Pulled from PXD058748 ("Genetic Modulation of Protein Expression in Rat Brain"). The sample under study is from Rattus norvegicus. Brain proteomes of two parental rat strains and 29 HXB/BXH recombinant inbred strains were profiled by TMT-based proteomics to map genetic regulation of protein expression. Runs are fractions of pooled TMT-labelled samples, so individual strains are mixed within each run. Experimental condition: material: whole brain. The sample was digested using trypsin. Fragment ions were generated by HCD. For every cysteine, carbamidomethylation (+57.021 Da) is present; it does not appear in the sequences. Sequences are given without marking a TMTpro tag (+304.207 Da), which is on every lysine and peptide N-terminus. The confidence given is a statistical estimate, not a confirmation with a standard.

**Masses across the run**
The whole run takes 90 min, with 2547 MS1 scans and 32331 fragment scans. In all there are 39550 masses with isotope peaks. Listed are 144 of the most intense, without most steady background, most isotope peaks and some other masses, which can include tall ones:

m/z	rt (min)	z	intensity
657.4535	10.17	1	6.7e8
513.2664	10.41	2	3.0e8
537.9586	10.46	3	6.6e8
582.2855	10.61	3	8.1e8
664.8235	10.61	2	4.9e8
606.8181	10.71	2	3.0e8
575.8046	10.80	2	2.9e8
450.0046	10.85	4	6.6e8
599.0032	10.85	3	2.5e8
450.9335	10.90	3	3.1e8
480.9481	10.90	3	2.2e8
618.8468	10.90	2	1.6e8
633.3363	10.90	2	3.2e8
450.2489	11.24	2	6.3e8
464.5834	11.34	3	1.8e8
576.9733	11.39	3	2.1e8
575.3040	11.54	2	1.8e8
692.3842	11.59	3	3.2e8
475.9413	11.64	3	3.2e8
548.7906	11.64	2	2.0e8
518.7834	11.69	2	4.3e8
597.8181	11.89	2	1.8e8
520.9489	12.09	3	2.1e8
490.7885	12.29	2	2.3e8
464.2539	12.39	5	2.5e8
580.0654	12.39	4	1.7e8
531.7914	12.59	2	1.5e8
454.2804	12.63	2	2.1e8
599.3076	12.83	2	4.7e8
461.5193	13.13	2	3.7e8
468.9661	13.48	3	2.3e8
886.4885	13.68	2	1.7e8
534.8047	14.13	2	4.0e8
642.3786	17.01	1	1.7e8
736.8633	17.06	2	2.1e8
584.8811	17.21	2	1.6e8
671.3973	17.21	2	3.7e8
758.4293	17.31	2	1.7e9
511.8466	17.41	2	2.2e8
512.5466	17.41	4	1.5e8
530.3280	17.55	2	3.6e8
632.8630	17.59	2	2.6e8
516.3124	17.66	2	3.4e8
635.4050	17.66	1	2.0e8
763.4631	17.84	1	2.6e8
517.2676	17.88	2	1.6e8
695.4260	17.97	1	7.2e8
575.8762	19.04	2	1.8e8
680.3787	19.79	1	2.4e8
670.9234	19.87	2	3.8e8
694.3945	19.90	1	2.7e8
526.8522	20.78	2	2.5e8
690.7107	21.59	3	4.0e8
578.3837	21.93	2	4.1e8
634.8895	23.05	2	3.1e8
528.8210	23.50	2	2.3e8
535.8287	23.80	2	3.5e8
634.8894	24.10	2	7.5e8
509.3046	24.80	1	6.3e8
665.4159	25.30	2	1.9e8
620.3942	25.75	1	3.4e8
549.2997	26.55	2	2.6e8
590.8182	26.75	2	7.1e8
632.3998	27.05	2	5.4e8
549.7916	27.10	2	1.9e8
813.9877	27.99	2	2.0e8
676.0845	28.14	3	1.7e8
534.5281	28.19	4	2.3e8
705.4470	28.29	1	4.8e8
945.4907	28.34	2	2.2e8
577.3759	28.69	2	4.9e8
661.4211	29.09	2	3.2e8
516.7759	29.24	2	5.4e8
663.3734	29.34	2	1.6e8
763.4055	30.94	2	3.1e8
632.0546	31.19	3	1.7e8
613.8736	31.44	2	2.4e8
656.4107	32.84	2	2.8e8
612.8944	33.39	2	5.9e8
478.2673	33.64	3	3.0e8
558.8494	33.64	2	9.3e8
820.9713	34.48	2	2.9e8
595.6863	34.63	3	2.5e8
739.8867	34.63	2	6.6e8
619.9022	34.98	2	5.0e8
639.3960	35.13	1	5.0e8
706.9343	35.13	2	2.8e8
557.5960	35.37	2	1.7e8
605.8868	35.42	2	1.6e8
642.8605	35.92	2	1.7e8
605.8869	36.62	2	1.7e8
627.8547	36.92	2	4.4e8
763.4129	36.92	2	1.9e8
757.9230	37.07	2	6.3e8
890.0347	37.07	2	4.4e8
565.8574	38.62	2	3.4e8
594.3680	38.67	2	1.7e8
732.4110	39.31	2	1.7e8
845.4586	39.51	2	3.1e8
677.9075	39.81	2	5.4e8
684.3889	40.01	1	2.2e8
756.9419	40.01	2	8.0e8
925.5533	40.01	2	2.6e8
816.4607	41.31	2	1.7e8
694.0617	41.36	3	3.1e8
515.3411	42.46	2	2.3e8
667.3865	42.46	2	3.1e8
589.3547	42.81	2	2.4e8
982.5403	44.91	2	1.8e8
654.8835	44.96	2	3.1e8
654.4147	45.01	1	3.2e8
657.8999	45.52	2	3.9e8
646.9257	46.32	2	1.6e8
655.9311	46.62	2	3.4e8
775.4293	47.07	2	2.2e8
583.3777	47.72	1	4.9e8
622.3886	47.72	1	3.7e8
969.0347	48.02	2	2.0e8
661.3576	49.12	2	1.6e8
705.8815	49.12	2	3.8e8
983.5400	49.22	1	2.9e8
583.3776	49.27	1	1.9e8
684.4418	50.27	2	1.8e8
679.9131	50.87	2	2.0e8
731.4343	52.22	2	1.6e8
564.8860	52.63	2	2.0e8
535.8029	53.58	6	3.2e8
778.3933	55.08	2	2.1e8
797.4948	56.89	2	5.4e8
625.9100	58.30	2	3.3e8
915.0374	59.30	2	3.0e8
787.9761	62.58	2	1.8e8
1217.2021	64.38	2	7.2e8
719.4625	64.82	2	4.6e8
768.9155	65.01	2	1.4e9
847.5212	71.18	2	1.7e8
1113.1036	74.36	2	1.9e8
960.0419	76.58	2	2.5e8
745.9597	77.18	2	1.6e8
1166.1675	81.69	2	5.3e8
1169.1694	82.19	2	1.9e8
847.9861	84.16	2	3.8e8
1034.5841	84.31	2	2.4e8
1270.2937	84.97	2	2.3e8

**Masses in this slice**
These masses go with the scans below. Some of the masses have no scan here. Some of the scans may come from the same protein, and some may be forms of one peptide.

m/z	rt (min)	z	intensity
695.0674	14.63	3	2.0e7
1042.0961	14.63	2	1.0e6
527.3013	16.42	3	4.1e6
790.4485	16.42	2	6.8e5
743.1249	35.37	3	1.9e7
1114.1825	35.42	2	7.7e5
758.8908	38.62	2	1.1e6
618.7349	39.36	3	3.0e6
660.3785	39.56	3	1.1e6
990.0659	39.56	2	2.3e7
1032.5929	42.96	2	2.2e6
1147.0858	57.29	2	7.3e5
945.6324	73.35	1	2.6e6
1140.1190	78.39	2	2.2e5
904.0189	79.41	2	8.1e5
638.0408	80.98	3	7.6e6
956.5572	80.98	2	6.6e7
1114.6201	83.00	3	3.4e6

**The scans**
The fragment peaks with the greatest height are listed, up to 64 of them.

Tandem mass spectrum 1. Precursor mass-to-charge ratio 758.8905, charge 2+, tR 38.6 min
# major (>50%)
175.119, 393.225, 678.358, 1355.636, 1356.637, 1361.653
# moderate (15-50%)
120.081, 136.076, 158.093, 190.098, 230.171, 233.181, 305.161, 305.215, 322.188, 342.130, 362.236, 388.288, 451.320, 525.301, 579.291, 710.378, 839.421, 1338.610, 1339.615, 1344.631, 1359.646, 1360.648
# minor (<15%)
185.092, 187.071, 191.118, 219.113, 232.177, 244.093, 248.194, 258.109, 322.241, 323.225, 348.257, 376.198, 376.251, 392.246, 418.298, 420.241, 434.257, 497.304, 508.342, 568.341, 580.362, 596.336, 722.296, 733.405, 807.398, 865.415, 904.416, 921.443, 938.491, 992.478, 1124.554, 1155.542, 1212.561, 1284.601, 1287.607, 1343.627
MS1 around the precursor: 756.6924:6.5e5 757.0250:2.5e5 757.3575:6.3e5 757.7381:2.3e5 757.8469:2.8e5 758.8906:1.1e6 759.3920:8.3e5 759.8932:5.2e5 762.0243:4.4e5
Peak identities: 175.119 is y1, 322.188 is y2, 393.225 is y3, 579.291 is y5, 678.358 is y6, 807.398 is y7, 921.443 is y8, 992.478 is y9, 1155.542 is y10, 362.236 is b1, 525.301 is b2, 596.336 is b3, 710.378 is b4, 839.421 is b5, 938.491 is b6, 1124.554 is b8, 158.093 is y1-NH3, 305.161 is y2-NH3, 376.198 is y3-NH3, 904.416 is y8-NH3, 497.304 is a2, 568.341 is a3, 187.071 is internal GE, 191.118 is internal AF-CO, 219.113 is internal AF, 244.093 is internal NE, 258.109 is internal GEA, 120.081 is F immonium, 136.076 is Y immonium, 305.215 is whole tag
Proposed peptide: GYANEVGEAFR [0.99]

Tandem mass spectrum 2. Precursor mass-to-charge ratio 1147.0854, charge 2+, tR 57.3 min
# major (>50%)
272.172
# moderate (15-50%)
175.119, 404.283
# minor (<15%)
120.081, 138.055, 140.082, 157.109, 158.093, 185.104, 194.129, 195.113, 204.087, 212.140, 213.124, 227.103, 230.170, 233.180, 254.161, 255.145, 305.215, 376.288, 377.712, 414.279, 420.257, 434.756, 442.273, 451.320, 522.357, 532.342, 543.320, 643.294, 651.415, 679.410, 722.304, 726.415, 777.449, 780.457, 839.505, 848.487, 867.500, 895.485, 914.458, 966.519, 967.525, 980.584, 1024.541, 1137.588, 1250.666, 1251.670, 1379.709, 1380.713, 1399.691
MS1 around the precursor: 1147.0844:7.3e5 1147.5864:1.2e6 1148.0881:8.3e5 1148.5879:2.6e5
Peak identities: 175.119 is y1, 272.172 is y2, 914.458 is y8, 404.283 is b1, 532.342 is b2, 679.410 is b3, 780.457 is b4, 895.485 is b5, 966.519 is b6, 1137.588 is b8, 1250.666 is b9, 1379.709 is b10, 157.109 is y1-H2O, 158.093 is y1-NH3, 254.161 is y2-H2O, 255.145 is y2-NH3, 376.288 is a1, 651.415 is a3, 227.103 is internal EP, 643.294 is internal PETSLD, 120.081 is F immonium, 305.215 is whole tag, 967.525 is b6 iso1, 1251.670 is b9 iso1, 1380.713 is b10 iso1
Proposed peptide: VQFTDAGNLEPETSLDPR [0.99]

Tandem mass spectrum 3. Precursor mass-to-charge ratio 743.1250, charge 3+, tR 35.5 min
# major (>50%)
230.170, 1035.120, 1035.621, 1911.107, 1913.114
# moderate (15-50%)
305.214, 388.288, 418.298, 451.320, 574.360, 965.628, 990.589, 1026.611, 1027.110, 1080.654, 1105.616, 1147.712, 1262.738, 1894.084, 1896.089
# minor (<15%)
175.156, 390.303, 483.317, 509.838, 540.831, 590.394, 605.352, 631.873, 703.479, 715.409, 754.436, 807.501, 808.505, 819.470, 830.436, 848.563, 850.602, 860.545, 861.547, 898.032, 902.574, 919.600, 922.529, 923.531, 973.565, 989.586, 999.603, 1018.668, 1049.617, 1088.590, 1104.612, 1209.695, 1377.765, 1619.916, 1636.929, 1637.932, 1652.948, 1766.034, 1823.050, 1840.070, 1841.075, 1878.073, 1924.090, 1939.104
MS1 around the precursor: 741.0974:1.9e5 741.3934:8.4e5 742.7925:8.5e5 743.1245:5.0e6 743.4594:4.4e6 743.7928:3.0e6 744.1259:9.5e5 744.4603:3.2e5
Peak identities: 451.320 is y1, 848.563 is y4, 919.600 is y5, 1018.668 is y6, 509.838 is y6 2+, 1147.712 is y7, 574.360 is y7 2+, 1262.738 is y8, 631.873 is y8 2+, 1377.765 is y9, 418.298 is b1, 850.602 is b2, 965.628 is b3, 483.317 is b3 2+, 1080.654 is b4, 540.831 is b4 2+, 1209.695 is b5, 605.352 is b5 2+, 754.436 is b8 2+, 590.394 is y2-NH3, 703.479 is y3-NH3, 902.574 is y5-NH3, 390.303 is a1, 305.214 is whole tag
Proposed peptide: LKDDEVAQLRK [0.99]

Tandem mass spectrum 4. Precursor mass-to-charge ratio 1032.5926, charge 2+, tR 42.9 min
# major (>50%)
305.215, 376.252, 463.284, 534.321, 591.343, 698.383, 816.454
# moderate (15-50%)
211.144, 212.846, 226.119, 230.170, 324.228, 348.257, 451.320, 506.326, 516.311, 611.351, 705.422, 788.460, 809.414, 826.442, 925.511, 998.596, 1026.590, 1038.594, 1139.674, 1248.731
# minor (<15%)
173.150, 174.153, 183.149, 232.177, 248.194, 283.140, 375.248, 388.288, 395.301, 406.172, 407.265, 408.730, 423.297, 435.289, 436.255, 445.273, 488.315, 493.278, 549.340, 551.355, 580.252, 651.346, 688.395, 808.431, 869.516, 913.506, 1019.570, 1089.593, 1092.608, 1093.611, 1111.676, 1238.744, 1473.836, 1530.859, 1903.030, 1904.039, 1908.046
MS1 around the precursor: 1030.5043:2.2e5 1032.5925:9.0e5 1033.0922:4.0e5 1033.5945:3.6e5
Peak identities: 451.320 is y1, 611.351 is y2, 698.383 is y3, 826.442 is y4, 925.511 is y5, 1038.594 is y6, 1248.731 is y8, 1473.836 is y10, 1530.859 is y11, 376.252 is b1, 463.284 is b2, 534.321 is b3, 591.343 is b4, 688.395 is b5, 816.454 is b6, 913.506 is b7, 1026.590 is b8, 1139.674 is b9, 1238.744 is b10, 808.431 is y4-H2O, 809.414 is y4-NH3, 445.273 is b2-H2O, 516.311 is b3-H2O, 348.257 is a1, 435.289 is a2, 506.326 is a3, 788.460 is a6, 998.596 is a8, 1111.676 is a9, 183.149 is internal PL-CO, 211.144 is internal PL, 226.119 is internal PQ, 283.140 is internal GPQ, 324.228 is internal PLL, 423.297 is internal PLLV, 436.255 is internal PQPL, 549.340 is internal PQPLL, 551.355 is internal PLLVQ, 305.215 is whole tag
Proposed peptide: ASAGPQPLLVQSCK [0.99]

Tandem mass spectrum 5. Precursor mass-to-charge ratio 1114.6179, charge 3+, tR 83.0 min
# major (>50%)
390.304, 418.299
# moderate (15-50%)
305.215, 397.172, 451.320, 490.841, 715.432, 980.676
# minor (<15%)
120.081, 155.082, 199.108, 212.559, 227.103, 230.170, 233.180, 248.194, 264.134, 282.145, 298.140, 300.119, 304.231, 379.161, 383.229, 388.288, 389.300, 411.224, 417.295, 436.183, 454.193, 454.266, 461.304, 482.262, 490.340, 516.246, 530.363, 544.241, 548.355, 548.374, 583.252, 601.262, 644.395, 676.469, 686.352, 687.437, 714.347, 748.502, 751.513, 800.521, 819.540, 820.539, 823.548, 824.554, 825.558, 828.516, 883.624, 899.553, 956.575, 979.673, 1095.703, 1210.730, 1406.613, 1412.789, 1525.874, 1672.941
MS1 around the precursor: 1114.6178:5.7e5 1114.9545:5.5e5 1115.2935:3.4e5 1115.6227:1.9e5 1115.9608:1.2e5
Peak identities: 451.320 is y1, 883.624 is y2, 980.676 is y3, 490.841 is y3 2+, 1095.703 is y4, 548.355 is y4 2+, 1210.730 is y5, 1412.789 is y7, 1525.874 is y8, 1672.941 is y9, 418.299 is b1, 644.395 is b3, 715.432 is b4, 828.516 is b5, 899.553 is b6, 956.575 is b7, 390.304 is a1, 687.437 is a4, 800.521 is a5, 155.082 is internal GP, 199.108 is internal PE-CO, 227.103 is internal PE, 264.134 is internal PPS-H2O, 282.145 is internal PPS, 298.140 is internal PEA, 300.119 is internal PSD, 397.172 is internal PPSD, 411.224 is internal PEAL, 482.262 is internal PEALA, 530.363 is internal PK, 544.241 is internal PPSDF, 601.262 is internal PPSDFG, 120.081 is F immonium, 305.215 is whole tag
Proposed peptide: IPEALAGPPSDFGLFLSDDDPKK [0.99]

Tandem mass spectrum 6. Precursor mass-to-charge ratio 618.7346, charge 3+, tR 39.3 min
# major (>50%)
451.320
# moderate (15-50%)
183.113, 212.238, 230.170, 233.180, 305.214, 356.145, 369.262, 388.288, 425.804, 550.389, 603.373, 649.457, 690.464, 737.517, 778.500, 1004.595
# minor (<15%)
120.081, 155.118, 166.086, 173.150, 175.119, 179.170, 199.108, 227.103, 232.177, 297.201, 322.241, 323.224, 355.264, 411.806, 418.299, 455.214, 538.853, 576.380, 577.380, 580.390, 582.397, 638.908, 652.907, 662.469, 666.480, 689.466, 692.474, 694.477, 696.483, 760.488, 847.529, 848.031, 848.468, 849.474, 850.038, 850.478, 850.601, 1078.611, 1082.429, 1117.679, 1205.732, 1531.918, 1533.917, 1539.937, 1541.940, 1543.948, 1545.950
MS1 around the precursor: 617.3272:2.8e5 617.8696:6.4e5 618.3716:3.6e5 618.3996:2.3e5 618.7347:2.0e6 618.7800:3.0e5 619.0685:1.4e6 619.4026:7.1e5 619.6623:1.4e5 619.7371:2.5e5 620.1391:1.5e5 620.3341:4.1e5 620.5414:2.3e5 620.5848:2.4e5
Peak identities: 451.320 is y1, 550.389 is y2, 649.457 is y3, 778.500 is y4, 1004.595 is y6, 1117.679 is y7, 737.517 is b1, 369.262 is b1 2+, 850.601 is b2, 425.804 is b2 2+, 538.853 is b4 2+, 1205.732 is b5, 603.373 is b5 2+, 652.907 is b6 2+, 760.488 is y4-H2O, 356.145 is internal PEE, 455.214 is internal PEEV, 305.214 is whole tag
Proposed peptide: KLPEEVVK [0.99]

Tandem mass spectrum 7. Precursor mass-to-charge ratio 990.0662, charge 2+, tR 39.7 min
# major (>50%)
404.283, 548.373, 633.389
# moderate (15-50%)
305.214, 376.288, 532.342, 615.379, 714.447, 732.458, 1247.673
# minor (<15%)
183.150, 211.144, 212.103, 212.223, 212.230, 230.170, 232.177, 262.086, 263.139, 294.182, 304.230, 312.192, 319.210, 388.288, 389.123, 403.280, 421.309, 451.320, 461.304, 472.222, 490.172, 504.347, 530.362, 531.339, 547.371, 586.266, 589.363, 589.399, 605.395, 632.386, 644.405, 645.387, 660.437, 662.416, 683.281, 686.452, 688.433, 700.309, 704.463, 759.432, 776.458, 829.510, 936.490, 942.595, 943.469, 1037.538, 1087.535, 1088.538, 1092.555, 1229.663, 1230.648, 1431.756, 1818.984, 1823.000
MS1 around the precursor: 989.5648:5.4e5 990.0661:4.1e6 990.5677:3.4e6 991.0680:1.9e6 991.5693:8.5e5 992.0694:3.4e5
Peak identities: 451.320 is y1, 548.373 is y2, 662.416 is y3, 776.458 is y4, 936.490 is y5, 1037.538 is y6, 1247.673 is y8, 404.283 is b1, 532.342 is b2, 633.389 is b3, 732.458 is b4, 829.510 is b5, 942.595 is b6, 1431.756 is b10, 530.362 is y2-H2O, 644.405 is y3-H2O, 645.387 is y3-NH3, 759.432 is y4-NH3, 1229.663 is y8-H2O, 1230.648 is y8-NH3, 615.379 is b3-H2O, 714.447 is b4-H2O, 376.288 is a1, 504.347 is a2, 605.395 is a3, 704.463 is a4, 183.150 is internal PL-CO, 211.144 is internal PL, 212.103 is internal NP, 262.086 is internal TC, 294.182 is internal PLT-H2O, 312.192 is internal PLT, 389.123 is internal CNN, 472.222 is internal PLTC, 490.172 is internal TCNN, 586.266 is internal PLTCN, 700.309 is internal PLTCNN, 305.214 is whole tag
Proposed peptide: VQTVPLTCNNPK [0.99]

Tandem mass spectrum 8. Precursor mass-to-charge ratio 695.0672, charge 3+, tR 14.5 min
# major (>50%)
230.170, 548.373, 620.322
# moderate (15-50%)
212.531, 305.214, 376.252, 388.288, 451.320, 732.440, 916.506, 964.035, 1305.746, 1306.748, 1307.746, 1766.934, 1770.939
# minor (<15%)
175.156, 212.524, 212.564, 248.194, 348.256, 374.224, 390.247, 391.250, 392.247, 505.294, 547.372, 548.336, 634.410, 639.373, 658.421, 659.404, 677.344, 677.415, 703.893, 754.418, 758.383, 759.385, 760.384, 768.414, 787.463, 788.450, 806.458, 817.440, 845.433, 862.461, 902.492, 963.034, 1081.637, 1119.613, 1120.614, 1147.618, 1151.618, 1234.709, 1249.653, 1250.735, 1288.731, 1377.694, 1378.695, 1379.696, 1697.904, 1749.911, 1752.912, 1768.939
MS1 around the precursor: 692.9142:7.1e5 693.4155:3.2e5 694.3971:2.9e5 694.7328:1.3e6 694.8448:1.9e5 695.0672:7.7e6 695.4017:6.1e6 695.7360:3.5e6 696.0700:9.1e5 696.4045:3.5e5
Peak identities: 451.320 is y1, 548.373 is y2, 677.415 is y3, 806.458 is y4, 732.440 is y8 2+, 376.252 is b1, 505.294 is b2, 620.322 is b3, 677.344 is b4, 845.433 is b6, 639.373 is b7 2+, 703.893 is b8 2+, 768.414 is b9 2+, 659.404 is y3-H2O, 788.450 is y4-H2O, 348.256 is a1, 817.440 is a6, 658.421 is internal GPAK, 305.214 is whole tag
Proposed peptide: AEDGPAKEEPK [0.99]

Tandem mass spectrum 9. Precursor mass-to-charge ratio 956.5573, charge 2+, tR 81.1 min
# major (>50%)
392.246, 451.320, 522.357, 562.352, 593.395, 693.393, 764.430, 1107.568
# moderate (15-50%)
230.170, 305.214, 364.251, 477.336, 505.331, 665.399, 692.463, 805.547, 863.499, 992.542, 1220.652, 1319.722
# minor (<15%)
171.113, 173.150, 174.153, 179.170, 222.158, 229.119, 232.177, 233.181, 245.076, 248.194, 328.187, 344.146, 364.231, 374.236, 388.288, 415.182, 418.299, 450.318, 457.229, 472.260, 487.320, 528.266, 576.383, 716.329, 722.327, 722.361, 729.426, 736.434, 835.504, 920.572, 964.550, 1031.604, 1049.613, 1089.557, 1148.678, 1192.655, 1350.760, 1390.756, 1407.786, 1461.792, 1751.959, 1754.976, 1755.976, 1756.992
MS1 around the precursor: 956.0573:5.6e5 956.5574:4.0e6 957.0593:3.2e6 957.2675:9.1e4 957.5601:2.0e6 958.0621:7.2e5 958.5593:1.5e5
Peak identities: 451.320 is y1, 522.357 is y2, 593.395 is y3, 692.463 is y4, 805.547 is y5, 920.572 is y6, 1049.613 is y7, 1148.678 is y8, 1350.760 is y10, 1407.786 is y11, 392.246 is b1, 505.331 is b2, 562.352 is b3, 693.393 is b4, 764.430 is b5, 863.499 is b6, 992.542 is b7, 1107.568 is b8, 1220.652 is b9, 1319.722 is b10, 1390.756 is b11, 1461.792 is b12, 1031.604 is y7-H2O, 487.320 is b2-H2O, 1089.557 is b8-H2O, 364.251 is a1, 477.336 is a2, 665.399 is a4, 736.434 is a5, 835.504 is a6, 964.550 is a7, 1192.655 is a9, 171.113 is internal LG, 229.119 is internal VE, 245.076 is internal ED, 328.187 is internal DLV, 344.146 is internal VED, 415.182 is internal AVED, 457.229 is internal VEDL, 305.214 is whole tag
Proposed peptide: SLGMAVEDLVAAK [0.99]

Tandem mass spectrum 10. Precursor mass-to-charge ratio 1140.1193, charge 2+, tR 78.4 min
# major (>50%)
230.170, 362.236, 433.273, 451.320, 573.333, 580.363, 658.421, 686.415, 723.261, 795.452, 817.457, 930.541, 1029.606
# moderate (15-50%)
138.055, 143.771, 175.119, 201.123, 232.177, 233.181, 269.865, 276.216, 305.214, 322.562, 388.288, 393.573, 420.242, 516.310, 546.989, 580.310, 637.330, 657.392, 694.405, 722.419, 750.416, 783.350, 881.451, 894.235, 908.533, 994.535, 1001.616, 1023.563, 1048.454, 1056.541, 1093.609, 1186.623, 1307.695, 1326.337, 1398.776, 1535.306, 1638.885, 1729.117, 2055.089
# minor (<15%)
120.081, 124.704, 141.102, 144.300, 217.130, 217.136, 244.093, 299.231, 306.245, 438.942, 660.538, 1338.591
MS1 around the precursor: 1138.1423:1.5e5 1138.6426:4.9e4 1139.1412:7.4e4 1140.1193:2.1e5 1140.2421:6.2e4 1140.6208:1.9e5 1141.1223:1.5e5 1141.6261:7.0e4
Peak identities: 451.320 is y1, 580.363 is y2, 694.405 is y3, 795.452 is y4, 908.533 is y5, 1023.563 is y6, 1186.623 is y7, 1398.776 is y9, 362.236 is b1, 433.273 is b2, 580.310 is b3, 637.330 is b4, 750.416 is b5, 881.451 is b6, 994.535 is b7, 1093.609 is b8, 516.310 is b3-CH4SO, 573.333 is b4-CH4SO, 686.415 is b5-CH4SO, 817.457 is b6-CH4SO, 930.541 is b7-CH4SO, 1029.606 is b8-CH4SO, 1307.695 is b10-CH4SO, 722.419 is a5, 305.214 is whole tag
Proposed peptide: GAM[+15.9949]GIMLVYDITNEK [0.99]

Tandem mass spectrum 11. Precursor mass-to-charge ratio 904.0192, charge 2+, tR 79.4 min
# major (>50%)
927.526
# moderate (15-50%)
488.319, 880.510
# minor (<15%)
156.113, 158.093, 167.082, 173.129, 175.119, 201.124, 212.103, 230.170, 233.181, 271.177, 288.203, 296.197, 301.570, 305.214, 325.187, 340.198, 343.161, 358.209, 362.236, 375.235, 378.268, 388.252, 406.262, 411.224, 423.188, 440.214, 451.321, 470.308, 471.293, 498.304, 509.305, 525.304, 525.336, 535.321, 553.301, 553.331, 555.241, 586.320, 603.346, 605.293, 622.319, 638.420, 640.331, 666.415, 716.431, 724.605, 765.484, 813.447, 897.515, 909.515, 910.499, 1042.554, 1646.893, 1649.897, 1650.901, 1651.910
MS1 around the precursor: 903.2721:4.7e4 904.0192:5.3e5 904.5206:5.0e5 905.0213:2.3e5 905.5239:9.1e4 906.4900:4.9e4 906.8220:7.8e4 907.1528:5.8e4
Peak identities: 175.119 is y1, 288.203 is y2, 375.235 is y3, 488.319 is y4, 603.346 is y5, 716.431 is y6, 927.526 is y8, 1042.554 is y9, 406.262 is b1, 553.331 is b2, 666.415 is b3, 765.484 is b4, 880.510 is b5, 158.093 is y1-NH3, 271.177 is y2-NH3, 358.209 is y3-NH3, 470.308 is y4-H2O, 471.293 is y4-NH3, 586.320 is y5-NH3, 813.447 is y7-NH3, 909.515 is y8-H2O, 910.499 is y8-NH3, 535.321 is b2-H2O, 378.268 is a1, 525.336 is a2, 638.420 is a3, 173.129 is internal LS-CO, 201.124 is internal LS, 212.103 is internal PN, 325.187 is internal PNL, 343.161 is internal NLD, 440.214 is internal DPNL, 553.301 is internal PNLDL, 640.331 is internal PNLDLS, 305.214 is whole tag
Proposed peptide: TFLVDPNLDLSIR [0.99]

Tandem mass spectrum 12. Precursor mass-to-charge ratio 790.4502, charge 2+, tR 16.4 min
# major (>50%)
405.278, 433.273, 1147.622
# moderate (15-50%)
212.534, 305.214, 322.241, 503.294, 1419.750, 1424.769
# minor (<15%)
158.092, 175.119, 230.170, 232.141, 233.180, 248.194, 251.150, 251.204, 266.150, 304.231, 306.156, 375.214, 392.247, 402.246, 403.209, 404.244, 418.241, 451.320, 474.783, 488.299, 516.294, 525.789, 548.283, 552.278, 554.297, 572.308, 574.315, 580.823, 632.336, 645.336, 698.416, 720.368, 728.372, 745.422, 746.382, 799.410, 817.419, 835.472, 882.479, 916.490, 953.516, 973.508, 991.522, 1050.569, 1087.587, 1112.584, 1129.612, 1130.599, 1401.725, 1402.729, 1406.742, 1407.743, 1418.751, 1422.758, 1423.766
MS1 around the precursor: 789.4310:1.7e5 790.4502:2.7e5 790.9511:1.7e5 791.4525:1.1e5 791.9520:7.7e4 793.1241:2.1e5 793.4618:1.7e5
Peak identities: 175.119 is y1, 232.141 is y2, 402.246 is y4, 503.294 is y5, 632.336 is y6, 745.422 is y7, 882.479 is y8, 953.516 is y9, 1050.569 is y10, 525.789 is y10 2+, 1147.622 is y11, 574.315 is y11 2+, 433.273 is b1, 698.416 is b4, 835.472 is b5, 474.783 is b6 2+, 158.092 is y1-NH3, 1129.612 is y11-H2O, 1130.599 is y11-NH3, 580.823 is b8-H2O 2+, 405.278 is a1, 251.150 is internal HL, 266.150 is internal PPA, 306.156 is internal PAH, 403.209 is internal PPAH, 516.294 is internal PPAHL, 548.283 is internal PAHLE, 645.336 is internal PPAHLE, 305.214 is whole tag
Proposed peptide: QPPAHLETAVGR [0.99]

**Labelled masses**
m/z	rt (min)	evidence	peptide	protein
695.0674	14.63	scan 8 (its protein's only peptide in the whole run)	AEDGPAKEEPK	Gap43 (rests on one peptide)
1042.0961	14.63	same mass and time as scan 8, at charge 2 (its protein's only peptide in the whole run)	AEDGPAKEEPK	Gap43 (rests on one peptide)
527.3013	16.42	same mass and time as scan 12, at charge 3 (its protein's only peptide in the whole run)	QPPAHLETAVGR	Mrps31 (rests on one peptide)
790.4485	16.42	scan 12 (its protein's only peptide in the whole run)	QPPAHLETAVGR	Mrps31 (rests on one peptide)
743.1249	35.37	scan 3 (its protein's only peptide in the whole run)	LKDDEVAQLRK	Ldhb (rests on one peptide)
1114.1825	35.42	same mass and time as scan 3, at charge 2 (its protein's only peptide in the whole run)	LKDDEVAQLRK	Ldhb (rests on one peptide)
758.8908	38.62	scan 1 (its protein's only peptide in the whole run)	GYANEVGEAFR	Mtfp1 (rests on one peptide)
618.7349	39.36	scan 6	KLPEEVVK	Snrnp200
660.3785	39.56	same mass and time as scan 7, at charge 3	VQTVPLTCNNPK	A1i3 (or a close relative)
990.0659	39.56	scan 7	VQTVPLTCNNPK	A1i3 (or a close relative)
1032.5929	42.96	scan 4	ASAGPQPLLVQSCK	Tln1
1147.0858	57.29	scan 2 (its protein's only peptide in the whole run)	VQFTDAGNLEPETSLDPR	Zw10 (rests on one peptide)
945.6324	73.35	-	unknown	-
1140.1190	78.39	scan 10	GAM[+15.9949]GIMLVYDITNEK	Rab8b (or a close relative)
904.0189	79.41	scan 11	TFLVDPNLDLSIR	Tubgcp2
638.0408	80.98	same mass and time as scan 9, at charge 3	SLGMAVEDLVAAK	Crym
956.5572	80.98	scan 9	SLGMAVEDLVAAK	Crym
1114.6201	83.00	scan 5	IPEALAGPPSDFGLFLSDDDPKK	Tln1

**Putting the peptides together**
- Scans 4 and 5: 2 peptides of Talin 1 (Tln1, G3V852). These scans cover residues 36-58 and 993-1006 of its 2590 residues.